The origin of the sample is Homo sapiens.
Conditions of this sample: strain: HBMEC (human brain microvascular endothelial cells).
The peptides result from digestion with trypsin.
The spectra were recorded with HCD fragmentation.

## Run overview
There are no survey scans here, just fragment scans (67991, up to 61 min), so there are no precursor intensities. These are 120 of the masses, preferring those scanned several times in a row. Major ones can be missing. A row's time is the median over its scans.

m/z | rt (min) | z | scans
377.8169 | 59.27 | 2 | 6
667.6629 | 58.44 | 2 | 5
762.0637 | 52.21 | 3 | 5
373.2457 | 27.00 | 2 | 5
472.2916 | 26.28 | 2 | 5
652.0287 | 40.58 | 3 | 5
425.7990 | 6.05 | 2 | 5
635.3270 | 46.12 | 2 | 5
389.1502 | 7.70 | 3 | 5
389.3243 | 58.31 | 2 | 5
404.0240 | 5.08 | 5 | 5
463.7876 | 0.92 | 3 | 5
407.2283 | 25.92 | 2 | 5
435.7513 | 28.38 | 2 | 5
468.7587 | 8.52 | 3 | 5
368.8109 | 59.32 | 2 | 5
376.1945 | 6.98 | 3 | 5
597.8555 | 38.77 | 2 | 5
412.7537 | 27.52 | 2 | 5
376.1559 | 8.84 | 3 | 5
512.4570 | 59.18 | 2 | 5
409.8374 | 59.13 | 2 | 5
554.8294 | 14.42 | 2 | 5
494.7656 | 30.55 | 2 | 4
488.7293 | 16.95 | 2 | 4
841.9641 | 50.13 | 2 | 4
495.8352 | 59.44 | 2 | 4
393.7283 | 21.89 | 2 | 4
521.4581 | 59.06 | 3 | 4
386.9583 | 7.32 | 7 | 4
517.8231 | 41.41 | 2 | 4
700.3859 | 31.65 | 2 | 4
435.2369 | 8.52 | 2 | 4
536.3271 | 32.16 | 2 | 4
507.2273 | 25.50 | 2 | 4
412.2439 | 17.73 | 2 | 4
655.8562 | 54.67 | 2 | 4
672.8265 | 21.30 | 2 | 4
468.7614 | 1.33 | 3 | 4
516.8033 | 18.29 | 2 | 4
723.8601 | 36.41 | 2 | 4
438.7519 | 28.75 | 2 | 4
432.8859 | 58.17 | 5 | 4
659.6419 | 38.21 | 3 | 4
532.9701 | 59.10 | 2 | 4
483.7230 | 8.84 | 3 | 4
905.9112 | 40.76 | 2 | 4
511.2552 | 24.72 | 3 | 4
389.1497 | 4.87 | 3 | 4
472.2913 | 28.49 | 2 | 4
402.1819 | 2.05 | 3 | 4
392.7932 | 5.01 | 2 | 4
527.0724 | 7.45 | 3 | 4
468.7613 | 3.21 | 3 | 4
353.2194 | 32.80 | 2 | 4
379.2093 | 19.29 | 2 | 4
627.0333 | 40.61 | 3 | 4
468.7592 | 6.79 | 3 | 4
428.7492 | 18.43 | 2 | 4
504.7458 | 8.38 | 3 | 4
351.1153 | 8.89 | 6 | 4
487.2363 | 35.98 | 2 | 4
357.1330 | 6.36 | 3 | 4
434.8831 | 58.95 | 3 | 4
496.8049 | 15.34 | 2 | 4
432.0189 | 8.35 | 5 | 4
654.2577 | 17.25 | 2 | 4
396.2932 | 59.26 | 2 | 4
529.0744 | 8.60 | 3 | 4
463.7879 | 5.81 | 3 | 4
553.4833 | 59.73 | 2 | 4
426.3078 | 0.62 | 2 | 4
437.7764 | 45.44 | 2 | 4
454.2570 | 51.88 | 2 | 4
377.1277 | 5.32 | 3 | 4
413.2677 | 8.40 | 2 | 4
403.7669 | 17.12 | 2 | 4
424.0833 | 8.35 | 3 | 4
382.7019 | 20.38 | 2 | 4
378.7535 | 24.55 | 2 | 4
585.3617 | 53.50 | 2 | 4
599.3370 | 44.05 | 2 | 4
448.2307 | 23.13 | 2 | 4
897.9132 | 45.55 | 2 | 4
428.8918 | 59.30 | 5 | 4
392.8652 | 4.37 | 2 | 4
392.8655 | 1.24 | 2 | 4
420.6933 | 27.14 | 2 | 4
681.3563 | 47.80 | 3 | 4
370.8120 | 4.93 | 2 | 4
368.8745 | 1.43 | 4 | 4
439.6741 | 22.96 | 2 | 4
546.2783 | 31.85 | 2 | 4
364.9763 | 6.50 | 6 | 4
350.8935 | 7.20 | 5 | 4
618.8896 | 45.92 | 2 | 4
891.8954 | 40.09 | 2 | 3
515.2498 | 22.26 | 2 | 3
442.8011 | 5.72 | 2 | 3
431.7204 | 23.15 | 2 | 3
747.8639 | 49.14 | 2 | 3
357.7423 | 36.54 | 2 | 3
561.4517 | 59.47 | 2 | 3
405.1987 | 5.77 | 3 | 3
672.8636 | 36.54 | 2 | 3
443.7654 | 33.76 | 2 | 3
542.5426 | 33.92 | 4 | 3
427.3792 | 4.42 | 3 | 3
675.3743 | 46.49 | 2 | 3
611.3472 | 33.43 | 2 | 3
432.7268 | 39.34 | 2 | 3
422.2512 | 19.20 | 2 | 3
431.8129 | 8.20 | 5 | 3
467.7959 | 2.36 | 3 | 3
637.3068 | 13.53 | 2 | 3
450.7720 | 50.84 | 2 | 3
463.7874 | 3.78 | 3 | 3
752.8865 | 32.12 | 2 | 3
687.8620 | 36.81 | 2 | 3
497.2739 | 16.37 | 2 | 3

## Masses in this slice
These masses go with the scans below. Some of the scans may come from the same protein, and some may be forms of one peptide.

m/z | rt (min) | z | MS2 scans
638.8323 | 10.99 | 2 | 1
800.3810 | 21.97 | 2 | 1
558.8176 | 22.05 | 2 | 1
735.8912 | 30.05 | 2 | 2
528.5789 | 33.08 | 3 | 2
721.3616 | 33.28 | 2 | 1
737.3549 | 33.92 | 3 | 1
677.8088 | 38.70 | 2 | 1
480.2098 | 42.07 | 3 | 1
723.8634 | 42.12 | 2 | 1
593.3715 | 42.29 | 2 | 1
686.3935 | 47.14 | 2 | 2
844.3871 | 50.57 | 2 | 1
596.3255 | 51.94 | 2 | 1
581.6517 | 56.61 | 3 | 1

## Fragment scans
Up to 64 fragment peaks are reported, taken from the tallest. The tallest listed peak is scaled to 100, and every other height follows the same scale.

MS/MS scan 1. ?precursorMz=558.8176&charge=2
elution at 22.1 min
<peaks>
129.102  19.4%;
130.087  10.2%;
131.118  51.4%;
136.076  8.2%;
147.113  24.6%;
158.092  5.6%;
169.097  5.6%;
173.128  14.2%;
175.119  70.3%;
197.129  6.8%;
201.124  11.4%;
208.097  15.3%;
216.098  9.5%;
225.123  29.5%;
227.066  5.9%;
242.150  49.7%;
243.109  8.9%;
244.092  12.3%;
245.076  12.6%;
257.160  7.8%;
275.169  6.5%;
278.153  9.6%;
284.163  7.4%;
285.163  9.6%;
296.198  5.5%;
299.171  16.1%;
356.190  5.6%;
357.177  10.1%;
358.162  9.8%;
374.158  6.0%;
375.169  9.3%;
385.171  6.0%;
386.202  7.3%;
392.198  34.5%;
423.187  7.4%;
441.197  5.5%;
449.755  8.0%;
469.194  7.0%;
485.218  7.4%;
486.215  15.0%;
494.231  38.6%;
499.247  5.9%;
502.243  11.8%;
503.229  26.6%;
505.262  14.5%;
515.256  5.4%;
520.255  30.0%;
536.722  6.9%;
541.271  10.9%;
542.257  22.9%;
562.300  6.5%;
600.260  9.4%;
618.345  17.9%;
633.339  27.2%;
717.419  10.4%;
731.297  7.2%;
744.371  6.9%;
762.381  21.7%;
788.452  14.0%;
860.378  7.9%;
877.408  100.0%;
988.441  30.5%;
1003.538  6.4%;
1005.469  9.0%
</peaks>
Annotated peaks: y1 = 147.113 | y2 = 275.169 | y4 = 505.262 | y5 = 618.345 | y6 = 717.419 | y7 = 788.452 | y9 = 1003.538 | b2 = 201.124 | y1-H2O = 129.102 | y1-NH3 = 130.087 | y2-H2O = 257.160 | y3-H2O = 386.202 | y8-H2O^2+ = 449.755 | a2 = 173.128
First choice: LSQAVLTEQK (0.90)
Protein: Nuclear pore complex protein Nup205 (NUP205, Q92621)

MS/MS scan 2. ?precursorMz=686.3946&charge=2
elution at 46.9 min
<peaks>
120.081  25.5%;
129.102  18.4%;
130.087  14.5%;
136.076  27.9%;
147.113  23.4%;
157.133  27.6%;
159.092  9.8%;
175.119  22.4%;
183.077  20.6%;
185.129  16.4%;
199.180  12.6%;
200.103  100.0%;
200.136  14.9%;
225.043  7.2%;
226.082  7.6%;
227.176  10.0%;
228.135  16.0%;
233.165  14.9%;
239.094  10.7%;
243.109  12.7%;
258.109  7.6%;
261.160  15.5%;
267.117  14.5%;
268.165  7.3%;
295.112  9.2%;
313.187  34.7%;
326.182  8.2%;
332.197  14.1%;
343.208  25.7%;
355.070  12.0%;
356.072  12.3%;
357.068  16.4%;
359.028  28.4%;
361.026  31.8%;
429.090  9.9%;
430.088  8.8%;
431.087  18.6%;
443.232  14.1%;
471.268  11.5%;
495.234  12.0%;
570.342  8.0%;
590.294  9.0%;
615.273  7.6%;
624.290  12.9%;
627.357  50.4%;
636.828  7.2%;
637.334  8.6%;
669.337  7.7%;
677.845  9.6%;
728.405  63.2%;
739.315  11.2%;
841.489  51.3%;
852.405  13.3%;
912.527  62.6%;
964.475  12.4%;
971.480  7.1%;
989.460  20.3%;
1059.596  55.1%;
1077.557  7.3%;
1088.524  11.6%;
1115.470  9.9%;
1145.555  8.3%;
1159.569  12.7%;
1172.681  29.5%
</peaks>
Annotated peaks: y1 = 175.119 | y3 = 343.208 | y4 = 471.268 | y5 = 570.342 | y6 = 627.357 | y7 = 728.405 | y8 = 841.489 | y9 = 912.527 | y10 = 1059.596 | y11 = 1172.681 | b2 = 200.103 | b3 = 313.187 | y3-NH3 = 326.182 | b2-NH3 = 183.077 | b4-NH3 = 443.232 | internal-VQ = 228.135 | internal-LF-CO = 233.165 | internal-LF = 261.160 | internal-LFA = 332.197 | imm F = 120.081
First choice: AQLFALTGVQPAR (0.99)
Protein: Ubiquitin carboxyl-terminal hydrolase 14 (USP14, P54578)
Likely also present: ALNQEQVIAVHIDNGFMR (3+, m/z 685.69): b2 = 185.129 | y5 = 624.290 | y6 = 739.315 | y7 = 852.405 | y8 = 989.460 | y10 = 1159.569

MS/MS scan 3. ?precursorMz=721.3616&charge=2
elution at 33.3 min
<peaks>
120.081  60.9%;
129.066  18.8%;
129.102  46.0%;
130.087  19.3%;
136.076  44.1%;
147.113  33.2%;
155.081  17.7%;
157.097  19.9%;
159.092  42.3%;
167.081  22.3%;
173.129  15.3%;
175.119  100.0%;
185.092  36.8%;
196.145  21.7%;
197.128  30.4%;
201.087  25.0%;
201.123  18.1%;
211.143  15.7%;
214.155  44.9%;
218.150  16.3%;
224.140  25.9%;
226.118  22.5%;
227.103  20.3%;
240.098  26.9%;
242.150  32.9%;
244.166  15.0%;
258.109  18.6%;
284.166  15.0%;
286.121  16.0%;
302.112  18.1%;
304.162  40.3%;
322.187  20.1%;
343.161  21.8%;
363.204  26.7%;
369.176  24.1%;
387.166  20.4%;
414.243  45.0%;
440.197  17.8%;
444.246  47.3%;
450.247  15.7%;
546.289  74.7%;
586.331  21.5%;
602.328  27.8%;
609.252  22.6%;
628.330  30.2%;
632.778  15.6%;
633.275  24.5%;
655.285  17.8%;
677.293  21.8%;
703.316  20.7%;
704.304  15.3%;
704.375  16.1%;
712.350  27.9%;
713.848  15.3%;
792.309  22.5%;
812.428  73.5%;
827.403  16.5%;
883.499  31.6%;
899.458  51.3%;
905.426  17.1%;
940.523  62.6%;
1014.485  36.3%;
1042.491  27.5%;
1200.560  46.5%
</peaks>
Annotated peaks: y1 = 175.119 | y4 = 414.243 | y6 = 586.331 | y8 = 812.428 | y9 = 899.458 | y10 = 1014.485 | y11 = 1200.560 | b2 = 242.150 | b2-H2O = 224.140 | a2 = 214.155 | parent-H2O^2+ = 712.350 | imm W = 159.092
First choice: QLWDSPETAPAAR (0.99)
Protein: FH1/FH2 domain-containing protein 1 (FHOD1, Q9Y613)

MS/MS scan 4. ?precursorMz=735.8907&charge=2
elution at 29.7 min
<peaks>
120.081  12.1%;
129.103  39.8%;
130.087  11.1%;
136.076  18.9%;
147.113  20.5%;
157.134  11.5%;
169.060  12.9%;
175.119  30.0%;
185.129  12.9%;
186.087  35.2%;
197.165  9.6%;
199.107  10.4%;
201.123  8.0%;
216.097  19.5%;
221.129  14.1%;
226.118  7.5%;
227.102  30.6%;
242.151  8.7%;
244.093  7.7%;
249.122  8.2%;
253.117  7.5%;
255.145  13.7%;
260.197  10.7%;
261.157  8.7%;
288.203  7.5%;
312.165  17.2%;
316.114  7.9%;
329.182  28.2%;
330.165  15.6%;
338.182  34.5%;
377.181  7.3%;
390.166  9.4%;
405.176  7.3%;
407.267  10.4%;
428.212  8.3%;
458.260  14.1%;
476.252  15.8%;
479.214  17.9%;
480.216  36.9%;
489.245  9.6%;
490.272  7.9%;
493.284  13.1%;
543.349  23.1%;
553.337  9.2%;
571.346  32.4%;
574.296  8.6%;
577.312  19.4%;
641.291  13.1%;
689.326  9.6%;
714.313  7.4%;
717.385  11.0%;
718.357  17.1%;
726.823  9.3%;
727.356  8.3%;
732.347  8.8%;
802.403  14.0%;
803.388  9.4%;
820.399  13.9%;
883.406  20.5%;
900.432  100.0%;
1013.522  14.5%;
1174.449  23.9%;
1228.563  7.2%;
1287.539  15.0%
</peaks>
Annotated peaks: y1 = 147.113 | y2 = 261.157 | y4 = 489.245 | y6 = 732.347 | y7 = 803.388 | y8 = 900.432 | y9 = 1013.522 | b4 = 458.260 | b5 = 571.346 | y1-H2O = 129.103 | y1-NH3 = 130.087 | y8-NH3 = 883.406 | b2-NH3 = 199.107 | b5-H2O = 553.337 | a5 = 543.349 | internal-PAG = 226.118 | internal-SEL = 330.165
First choice: KSELLPAGWNNNK (0.99)
Protein: Proteasome inhibitor PI31 subunit (PSMF1, Q92530)

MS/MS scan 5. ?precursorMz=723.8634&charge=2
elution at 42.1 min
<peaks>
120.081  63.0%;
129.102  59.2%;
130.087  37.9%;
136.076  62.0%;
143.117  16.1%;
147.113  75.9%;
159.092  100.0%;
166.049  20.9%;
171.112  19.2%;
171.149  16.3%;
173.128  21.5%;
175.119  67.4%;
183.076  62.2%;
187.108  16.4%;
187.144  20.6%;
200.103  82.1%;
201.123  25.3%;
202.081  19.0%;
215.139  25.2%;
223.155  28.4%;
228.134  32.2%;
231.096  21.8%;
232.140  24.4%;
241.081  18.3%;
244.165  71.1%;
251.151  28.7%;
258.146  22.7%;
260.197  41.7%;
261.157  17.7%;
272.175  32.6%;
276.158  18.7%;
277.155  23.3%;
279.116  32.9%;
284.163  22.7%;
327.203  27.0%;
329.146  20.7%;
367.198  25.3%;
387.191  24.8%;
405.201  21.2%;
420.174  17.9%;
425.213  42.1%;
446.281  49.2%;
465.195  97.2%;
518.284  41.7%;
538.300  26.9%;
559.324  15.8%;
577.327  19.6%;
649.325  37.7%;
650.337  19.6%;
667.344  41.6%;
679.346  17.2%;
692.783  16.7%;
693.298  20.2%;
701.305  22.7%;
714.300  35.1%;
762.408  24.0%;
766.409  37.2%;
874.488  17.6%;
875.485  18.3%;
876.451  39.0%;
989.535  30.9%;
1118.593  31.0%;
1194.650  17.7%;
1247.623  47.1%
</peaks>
Annotated peaks: y1 = 147.113 | y2 = 276.158 | y3 = 405.201 | y4 = 518.284 | y5 = 649.325 | y6 = 762.408 | y7 = 876.451 | y8 = 989.535 | y10 = 1247.623 | b2 = 200.103 | b3 = 329.146 | y1-H2O = 129.102 | y1-NH3 = 130.087 | y2-H2O = 258.146 | y3-H2O = 387.191 | y11-H2O^2+ = 679.346 | b2-NH3 = 183.076
First choice: AQEELNLMLEEK (0.99)
Protein: Dynamin-binding protein (DNMBP, Q6XZF7)

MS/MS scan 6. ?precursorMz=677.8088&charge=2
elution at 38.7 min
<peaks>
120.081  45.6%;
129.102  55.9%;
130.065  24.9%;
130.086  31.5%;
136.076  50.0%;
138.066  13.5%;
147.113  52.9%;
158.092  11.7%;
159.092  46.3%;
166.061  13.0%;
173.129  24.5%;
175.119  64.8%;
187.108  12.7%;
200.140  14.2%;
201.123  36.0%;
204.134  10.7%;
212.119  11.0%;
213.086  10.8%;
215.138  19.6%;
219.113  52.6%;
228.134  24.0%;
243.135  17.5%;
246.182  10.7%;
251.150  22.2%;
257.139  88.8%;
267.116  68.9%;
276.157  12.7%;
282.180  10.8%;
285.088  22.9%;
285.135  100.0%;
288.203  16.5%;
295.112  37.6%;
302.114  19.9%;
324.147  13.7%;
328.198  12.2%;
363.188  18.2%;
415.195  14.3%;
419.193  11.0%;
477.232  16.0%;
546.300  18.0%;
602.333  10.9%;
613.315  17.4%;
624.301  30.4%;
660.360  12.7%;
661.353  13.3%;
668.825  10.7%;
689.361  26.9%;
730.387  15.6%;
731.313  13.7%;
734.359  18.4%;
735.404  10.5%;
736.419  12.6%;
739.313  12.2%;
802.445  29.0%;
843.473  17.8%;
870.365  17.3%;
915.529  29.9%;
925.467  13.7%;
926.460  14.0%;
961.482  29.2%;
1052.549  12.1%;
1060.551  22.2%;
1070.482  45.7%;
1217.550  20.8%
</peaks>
Annotated peaks: y1 = 147.113 | y2 = 276.157 | y3 = 363.188 | y4 = 477.232 | y5 = 624.301 | y7 = 870.365 | y9 = 1070.482 | y10 = 1217.550 | b2 = 285.135 | b6 = 731.313 | y1-H2O = 129.102 | y1-NH3 = 130.086 | a2 = 257.139 | imm F = 120.081
First choice: HFSIMDFNSEK (0.99)
Protein: Dynamin-binding protein (DNMBP, Q6XZF7)

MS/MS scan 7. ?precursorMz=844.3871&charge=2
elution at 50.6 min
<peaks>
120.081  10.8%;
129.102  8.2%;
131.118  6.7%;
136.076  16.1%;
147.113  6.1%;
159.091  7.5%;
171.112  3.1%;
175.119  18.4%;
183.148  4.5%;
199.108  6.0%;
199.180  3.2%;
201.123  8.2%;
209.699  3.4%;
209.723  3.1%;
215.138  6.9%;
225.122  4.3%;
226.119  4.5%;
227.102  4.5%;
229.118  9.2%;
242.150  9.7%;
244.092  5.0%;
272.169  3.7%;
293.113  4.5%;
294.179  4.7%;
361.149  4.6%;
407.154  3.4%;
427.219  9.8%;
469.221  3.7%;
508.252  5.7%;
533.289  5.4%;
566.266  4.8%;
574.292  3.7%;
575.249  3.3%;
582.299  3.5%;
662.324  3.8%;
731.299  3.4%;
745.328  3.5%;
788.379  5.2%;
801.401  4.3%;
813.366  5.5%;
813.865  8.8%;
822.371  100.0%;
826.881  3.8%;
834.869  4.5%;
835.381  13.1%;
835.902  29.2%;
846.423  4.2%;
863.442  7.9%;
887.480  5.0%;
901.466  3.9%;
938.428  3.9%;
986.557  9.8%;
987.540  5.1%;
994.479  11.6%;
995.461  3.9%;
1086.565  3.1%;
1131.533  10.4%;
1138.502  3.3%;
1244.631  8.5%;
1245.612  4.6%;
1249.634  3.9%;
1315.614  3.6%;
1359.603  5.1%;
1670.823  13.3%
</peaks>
Annotated peaks: y1 = 175.119 | y4 = 533.289 | y5 = 662.324 | y7 = 938.428 | y9 = 1138.502 | y12^2+ = 745.328 | b2 = 199.108 | b3-H2O = 294.179 | a2 = 171.112 | parent-H2O^2+ = 835.381 | imm F = 120.081
First choice: TPLSEAEFEEIMNR and a sodium ion in place of a proton (+21.982 Da), position not fixed by the fragments (0.40); or something unlisted (0.60)
Protein: Cleavage and polyadenylation specificity factor subunit 6 (CPSF6, Q16630), if the peptide is right

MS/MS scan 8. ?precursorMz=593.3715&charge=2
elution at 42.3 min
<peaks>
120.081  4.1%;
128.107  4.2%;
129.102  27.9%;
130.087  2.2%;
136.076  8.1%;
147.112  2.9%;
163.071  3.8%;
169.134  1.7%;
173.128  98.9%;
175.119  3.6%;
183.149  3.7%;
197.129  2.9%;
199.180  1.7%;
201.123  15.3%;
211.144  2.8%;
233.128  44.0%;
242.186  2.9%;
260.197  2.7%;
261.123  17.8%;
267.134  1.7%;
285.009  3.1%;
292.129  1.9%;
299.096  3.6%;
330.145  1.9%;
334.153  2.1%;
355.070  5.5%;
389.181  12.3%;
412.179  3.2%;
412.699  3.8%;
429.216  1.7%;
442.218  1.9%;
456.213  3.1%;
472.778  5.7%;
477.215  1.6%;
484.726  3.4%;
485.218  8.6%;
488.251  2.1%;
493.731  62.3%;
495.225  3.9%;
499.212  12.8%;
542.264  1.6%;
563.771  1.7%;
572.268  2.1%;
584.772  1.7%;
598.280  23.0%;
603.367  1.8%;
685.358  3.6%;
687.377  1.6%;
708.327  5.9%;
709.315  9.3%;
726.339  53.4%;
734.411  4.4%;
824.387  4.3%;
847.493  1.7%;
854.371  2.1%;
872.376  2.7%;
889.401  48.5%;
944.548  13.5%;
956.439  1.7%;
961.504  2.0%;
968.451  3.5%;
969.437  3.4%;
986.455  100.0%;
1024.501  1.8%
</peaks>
Annotated peaks: y1 = 147.112 | y2 = 260.197 | y5 = 603.367 | y6 = 734.411 | y7 = 847.493 | y8 = 944.548 | y8^2+ = 472.778 | b2 = 242.186 | y1-H2O = 129.102 | y1-NH3 = 130.087
First choice: LKPLMTELLK (0.85); or something unlisted (0.15)
Protein: Transportin-1 (TNPO1, Q92973) (or a close relative)

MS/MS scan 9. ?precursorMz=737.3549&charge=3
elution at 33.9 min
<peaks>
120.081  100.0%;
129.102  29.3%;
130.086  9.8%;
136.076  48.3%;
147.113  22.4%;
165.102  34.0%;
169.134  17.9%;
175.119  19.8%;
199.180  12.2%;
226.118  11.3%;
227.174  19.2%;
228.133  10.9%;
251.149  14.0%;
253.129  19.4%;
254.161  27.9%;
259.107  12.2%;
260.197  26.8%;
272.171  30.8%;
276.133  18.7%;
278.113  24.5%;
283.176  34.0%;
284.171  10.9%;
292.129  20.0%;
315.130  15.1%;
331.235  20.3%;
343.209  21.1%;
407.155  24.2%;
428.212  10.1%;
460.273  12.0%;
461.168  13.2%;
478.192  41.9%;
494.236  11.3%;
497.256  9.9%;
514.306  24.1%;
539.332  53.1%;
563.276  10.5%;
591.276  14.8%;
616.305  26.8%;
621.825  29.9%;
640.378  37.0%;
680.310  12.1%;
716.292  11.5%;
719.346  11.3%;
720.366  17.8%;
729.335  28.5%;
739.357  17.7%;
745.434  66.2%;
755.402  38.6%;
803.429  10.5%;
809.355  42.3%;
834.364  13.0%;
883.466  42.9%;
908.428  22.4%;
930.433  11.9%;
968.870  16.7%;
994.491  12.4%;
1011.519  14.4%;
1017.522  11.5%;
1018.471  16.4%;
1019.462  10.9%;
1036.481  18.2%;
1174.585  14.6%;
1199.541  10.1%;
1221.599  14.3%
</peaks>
Annotated peaks: y1 = 175.119 | y2 = 272.171 | y3 = 343.209 | y5 = 539.332 | y6 = 640.378 | y7 = 755.402 | y8 = 883.466 | y9 = 1011.519 | y10 = 1174.585 | b2 = 251.149 | b4 = 494.236 | b5 = 680.310 | b6 = 809.355 | b7 = 908.428 | b8 = 1036.481 | b9 = 1199.541 | b17^2+ = 1018.471 | y2-H2O = 254.161 | y9-NH3 = 994.491 | y9-H2O^2+ = 497.256 | b8-NH3 = 1019.462 | b9-H2O^2+ = 591.276 | imm Y = 136.076
First choice: LHQDWEVQYQQDTPVAPR (0.90)
Protein: Protein YIF1B (YIF1B, Q5BJH7)

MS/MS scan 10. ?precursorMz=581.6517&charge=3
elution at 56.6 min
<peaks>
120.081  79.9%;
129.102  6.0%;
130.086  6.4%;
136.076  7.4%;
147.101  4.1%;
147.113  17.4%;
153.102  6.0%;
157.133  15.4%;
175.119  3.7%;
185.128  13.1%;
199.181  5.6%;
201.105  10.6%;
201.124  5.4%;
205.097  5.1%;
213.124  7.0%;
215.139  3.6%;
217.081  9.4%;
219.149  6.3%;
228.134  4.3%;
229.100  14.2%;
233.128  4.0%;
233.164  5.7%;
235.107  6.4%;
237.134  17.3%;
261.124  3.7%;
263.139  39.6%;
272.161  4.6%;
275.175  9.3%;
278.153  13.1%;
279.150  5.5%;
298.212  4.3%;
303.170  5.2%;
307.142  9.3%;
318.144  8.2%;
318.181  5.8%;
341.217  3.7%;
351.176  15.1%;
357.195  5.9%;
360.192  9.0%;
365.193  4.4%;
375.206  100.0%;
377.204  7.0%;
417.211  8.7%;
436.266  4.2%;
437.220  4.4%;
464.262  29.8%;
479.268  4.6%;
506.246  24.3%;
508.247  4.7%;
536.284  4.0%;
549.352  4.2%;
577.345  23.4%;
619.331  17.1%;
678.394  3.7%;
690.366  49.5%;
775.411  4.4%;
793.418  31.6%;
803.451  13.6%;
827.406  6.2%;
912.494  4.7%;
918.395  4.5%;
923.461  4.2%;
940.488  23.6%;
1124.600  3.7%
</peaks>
Annotated peaks: y1 = 147.113 | y2 = 278.153 | y3 = 375.206 | y4 = 506.246 | y5 = 619.331 | y6 = 690.366 | y7 = 803.451 | b2 = 237.134 | b3 = 351.176 | b4 = 464.262 | b5 = 577.345 | b6 = 678.394 | b7 = 793.418 | b8 = 940.488 | b10 = 1124.600 | y1-H2O = 129.102 | y1-NH3 = 130.086 | y2-NH3 = 261.124 | y3-H2O = 357.195 | b7-H2O = 775.411 | b8-NH3 = 923.461 | a4 = 436.266 | a5 = 549.352 | a8 = 912.494 | internal-LA-CO = 157.133 | internal-LA = 185.128 | internal-MP-CO = 201.105 | internal-IT = 215.139 | internal-TD = 217.081 | internal-NL = 228.134 | internal-MP = 229.100 | internal-LAL = 298.212 | internal-NLI = 341.217 | internal-HNL = 365.193 | imm F = 120.081
First choice: VHNLITDFLALMPMK (0.99)
Protein: Nuclear pore complex protein Nup205 (NUP205, Q92621)

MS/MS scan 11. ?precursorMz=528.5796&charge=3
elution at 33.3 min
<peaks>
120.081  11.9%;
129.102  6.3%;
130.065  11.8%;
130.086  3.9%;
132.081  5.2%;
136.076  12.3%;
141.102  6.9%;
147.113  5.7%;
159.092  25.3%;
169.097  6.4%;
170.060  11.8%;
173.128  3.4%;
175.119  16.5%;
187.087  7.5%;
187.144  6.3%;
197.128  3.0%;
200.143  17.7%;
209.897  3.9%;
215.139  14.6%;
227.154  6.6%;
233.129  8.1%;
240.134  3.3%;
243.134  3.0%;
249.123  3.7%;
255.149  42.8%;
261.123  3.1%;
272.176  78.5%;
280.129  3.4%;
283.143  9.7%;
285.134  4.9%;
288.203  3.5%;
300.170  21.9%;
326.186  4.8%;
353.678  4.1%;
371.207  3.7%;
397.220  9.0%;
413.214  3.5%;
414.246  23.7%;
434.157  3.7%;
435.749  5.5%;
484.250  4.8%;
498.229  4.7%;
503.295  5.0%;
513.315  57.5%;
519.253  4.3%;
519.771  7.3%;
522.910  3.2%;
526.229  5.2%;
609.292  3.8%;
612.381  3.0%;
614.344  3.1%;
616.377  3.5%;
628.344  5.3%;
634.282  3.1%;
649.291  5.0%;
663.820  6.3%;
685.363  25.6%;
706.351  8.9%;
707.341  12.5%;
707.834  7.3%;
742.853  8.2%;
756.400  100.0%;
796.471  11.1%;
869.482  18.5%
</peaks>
Annotated peaks: y1 = 175.119 | y2 = 288.203 | y4 = 503.295 | y5 = 616.377 | b2 = 243.134 | a2 = 215.139
First choice: LESEGSPETLTNLR with a calcium ion in place of two protons (+37.947 Da) (unlocalised) (0.40); or something unlisted (0.60)
Protein: Very-long-chain (3R)-3-hydroxyacyl-CoA dehydratase 3 (HACD3, Q9P035), if the peptide is right

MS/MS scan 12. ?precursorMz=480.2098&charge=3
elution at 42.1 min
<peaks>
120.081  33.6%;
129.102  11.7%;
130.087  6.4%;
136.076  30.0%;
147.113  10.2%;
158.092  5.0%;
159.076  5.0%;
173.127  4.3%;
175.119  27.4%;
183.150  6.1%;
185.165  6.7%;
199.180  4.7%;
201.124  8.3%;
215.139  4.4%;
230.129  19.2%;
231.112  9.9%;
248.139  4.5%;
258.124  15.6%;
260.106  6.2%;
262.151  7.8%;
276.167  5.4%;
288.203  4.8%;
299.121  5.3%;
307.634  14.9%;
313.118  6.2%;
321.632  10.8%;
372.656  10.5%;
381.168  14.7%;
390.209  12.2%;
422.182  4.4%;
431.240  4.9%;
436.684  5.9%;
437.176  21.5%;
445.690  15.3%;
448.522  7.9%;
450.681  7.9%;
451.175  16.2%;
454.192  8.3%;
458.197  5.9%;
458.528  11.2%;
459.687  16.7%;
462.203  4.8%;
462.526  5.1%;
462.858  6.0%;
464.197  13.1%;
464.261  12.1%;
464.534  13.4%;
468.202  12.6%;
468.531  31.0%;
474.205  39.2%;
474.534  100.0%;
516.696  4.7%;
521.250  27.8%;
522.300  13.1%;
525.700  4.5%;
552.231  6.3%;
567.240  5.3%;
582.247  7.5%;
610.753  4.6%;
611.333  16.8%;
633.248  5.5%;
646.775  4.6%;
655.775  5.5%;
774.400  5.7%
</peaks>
Annotated peaks: y1 = 175.119 | y2 = 262.151 | y3 = 390.209 | y4 = 521.250 | y8^2+ = 525.700 | y9^2+ = 582.247 | y10^2+ = 655.775 | y1-NH3 = 158.092 | y8-H2O^2+ = 516.696 | y10-H2O^2+ = 646.775 | b2-H2O = 258.124 | a2 = 248.139 | parent-H2O^3+ = 474.205 | parent-NH3^3+ = 474.534 | imm F = 120.081
First choice: QFLSQFEMQSR, carrying a calcium ion in place of two protons (+37.947 Da) at an undetermined site (0.90)
Protein: Cleavage and polyadenylation specificity factor subunit 6 (CPSF6, Q16630)

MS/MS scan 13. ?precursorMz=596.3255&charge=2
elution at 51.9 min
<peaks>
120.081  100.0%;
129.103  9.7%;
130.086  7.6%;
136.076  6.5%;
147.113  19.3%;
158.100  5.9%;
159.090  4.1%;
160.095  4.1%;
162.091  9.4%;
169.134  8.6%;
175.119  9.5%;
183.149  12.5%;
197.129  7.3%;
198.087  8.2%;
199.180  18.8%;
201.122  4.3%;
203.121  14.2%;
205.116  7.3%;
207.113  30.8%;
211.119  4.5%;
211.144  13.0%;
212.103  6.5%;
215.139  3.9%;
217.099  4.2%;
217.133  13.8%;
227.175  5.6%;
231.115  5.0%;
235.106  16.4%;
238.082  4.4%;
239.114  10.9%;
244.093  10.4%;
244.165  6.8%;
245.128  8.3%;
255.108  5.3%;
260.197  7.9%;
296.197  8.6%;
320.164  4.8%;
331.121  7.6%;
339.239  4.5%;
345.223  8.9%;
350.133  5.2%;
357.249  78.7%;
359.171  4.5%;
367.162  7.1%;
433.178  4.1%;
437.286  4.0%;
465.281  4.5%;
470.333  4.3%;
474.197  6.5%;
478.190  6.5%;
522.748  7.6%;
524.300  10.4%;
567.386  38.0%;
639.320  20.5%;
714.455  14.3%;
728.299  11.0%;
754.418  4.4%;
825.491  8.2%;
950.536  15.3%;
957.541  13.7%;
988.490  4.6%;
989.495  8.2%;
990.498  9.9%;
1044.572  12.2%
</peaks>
Annotated peaks: y1 = 147.113 | y2 = 260.197 | y3 = 357.249 | y4 = 470.333 | y5 = 567.386 | y6 = 714.455 | y8 = 957.541 | y9 = 1044.572 | b2 = 235.106 | b3 = 350.133 | b4 = 478.190 | y1-H2O = 129.103 | y1-NH3 = 130.086 | y3-H2O = 339.239 | y7-NH3 = 825.491 | b2-H2O = 217.099 | a2 = 207.113 | internal-PL-CO = 183.149 | internal-PL = 211.144 | internal-FP-CO = 217.133 | internal-DQ = 244.093 | internal-FP = 245.128 | imm F = 120.081
First choice: FSDQFPLPLK (0.99)
Protein: Transportin-1 (TNPO1, Q92973)

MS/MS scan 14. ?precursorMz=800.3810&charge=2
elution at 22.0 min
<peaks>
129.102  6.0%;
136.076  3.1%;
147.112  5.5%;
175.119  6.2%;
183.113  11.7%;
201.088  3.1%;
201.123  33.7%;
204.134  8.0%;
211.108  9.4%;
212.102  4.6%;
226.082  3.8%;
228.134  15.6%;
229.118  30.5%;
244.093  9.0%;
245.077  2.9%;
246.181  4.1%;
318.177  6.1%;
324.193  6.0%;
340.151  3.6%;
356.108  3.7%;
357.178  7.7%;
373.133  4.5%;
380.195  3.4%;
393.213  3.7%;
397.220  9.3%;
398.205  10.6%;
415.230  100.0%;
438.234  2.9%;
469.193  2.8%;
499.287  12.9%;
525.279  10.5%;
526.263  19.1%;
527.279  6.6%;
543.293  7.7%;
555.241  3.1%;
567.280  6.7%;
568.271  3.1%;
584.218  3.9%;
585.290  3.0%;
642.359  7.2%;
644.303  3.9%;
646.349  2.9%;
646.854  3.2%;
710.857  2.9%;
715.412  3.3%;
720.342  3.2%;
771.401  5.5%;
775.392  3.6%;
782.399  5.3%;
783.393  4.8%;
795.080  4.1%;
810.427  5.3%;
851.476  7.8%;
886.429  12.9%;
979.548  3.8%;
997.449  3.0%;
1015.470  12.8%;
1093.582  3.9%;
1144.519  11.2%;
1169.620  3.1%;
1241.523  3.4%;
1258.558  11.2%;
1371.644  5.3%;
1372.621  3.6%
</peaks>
Annotated peaks: y1 = 147.112 | y2 = 204.134 | y3 = 318.177 | y4 = 415.230 | y5 = 543.293 | y6 = 642.359 | y7 = 771.401 | y8 = 886.429 | y9 = 1015.470 | y10 = 1144.519 | y11 = 1258.558 | y12 = 1371.644 | b2 = 229.118 | b5 = 585.290 | y1-H2O = 129.102 | y4-H2O = 397.220 | y4-NH3 = 398.205 | y5-NH3 = 526.263 | y9-H2O = 997.449 | y11-NH3 = 1241.523 | b2-H2O = 211.108 | b3-H2O = 324.193 | b4-H2O = 438.234 | b5-H2O = 567.280 | a2 = 201.123 | internal-PN = 212.102 | internal-NE-H2O = 226.082 | internal-LN = 228.134 | internal-NE = 244.093 | internal-ED = 245.077 | internal-LNE = 357.178
First choice: EVLNEEDEVQPNGK (0.99)
Protein: Fatty acid CoA ligase Acsl3 (ACSL3, O95573)

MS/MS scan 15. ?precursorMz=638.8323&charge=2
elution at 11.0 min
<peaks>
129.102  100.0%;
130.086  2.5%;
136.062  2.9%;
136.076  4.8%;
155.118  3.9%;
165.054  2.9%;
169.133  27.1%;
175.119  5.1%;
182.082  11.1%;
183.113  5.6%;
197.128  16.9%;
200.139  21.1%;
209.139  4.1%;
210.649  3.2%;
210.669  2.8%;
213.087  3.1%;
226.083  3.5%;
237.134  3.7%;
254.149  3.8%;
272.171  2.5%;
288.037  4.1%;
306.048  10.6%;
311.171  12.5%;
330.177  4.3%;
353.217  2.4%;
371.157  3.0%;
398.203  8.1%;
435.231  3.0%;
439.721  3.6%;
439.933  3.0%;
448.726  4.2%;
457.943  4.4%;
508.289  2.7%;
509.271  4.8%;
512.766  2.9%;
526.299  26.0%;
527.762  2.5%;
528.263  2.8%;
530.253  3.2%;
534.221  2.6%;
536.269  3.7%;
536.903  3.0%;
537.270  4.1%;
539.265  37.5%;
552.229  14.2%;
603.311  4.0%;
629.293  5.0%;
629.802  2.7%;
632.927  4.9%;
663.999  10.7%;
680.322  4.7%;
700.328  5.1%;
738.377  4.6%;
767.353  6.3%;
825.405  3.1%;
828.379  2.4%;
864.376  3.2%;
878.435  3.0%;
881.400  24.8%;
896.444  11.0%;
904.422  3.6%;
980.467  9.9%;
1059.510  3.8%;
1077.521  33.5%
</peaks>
Annotated peaks: y1 = 182.082 | y5 = 552.229 | y6 = 680.322 | y7 = 767.353 | y8 = 881.400 | y9 = 980.467 | y10 = 1077.521 | y10^2+ = 539.265 | y11^2+ = 603.311 | b2 = 200.139 | y5-H2O = 534.221 | y8-NH3 = 864.376 | y10-H2O = 1059.510 | y10-H2O^2+ = 530.253 | b2-NH3 = 183.113 | internal-PVN = 311.171 | internal-NSK = 330.177 | internal-PDSA = 371.157 | internal-PVNS = 398.203 | internal-PVNSK = 526.299 | imm Y = 136.076
First choice: AKPVNSKPDSAY (0.99)
Protein: Fatty acid CoA ligase Acsl3 (ACSL3, O95573)

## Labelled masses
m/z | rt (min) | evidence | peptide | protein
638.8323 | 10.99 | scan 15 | AKPVNSKPDSAY | ACSL3
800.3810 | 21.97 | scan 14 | EVLNEEDEVQPNGK | ACSL3
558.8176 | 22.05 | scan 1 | LSQAVLTEQK | NUP205
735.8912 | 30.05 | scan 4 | KSELLPAGWNNNK | PSMF1
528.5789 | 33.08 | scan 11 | LESEGSPETLTNLR plus a calcium ion in place of two protons (+37.947 Da), site not determined (only a guess) | HACD3, if the peptide is right
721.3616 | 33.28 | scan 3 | QLWDSPETAPAAR | FHOD1
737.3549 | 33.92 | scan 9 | LHQDWEVQYQQDTPVAPR | YIF1B
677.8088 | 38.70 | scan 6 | HFSIMDFNSEK | DNMBP
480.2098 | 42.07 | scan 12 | QFLSQFEMQSR with a calcium ion in place of two protons (+37.947 Da); the site is not settled | CPSF6
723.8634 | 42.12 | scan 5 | AQEELNLMLEEK | DNMBP
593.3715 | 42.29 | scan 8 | LKPLMTELLK | TNPO1 (or a close relative)
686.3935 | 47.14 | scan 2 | AQLFALTGVQPAR | USP14
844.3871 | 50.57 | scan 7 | TPLSEAEFEEIMNR with a sodium ion in place of a proton (+21.982 Da); the site is not settled (only a guess) | CPSF6, if the peptide is right
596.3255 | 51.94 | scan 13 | FSDQFPLPLK | TNPO1
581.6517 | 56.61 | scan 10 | VHNLITDFLALMPMK | NUP205

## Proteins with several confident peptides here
- Scans 1 and 10: 2 peptides of Nuclear pore complex protein Nup205 (NUP205, Q92621). These scans cover residues 392-406 and 1346-1355 of its 2012 residues.
- Scans 5 and 6: 2 peptides of Dynamin-binding protein (DNMBP, Q6XZF7). These scans cover residues 576-586 and 711-722 of its 1577 residues.
- Scans 8 and 13: 2 peptides of Transportin-1 (TNPO1, Q92973). These scans cover residues 486-495 and 880-889 of its 898 residues. 1 of the peptides could also come from a close relative.
- Scans 14 and 15: 2 peptides of Fatty acid CoA ligase Acsl3 (ACSL3, O95573). These scans cover residues 57-68 and 109-122 of its 720 residues.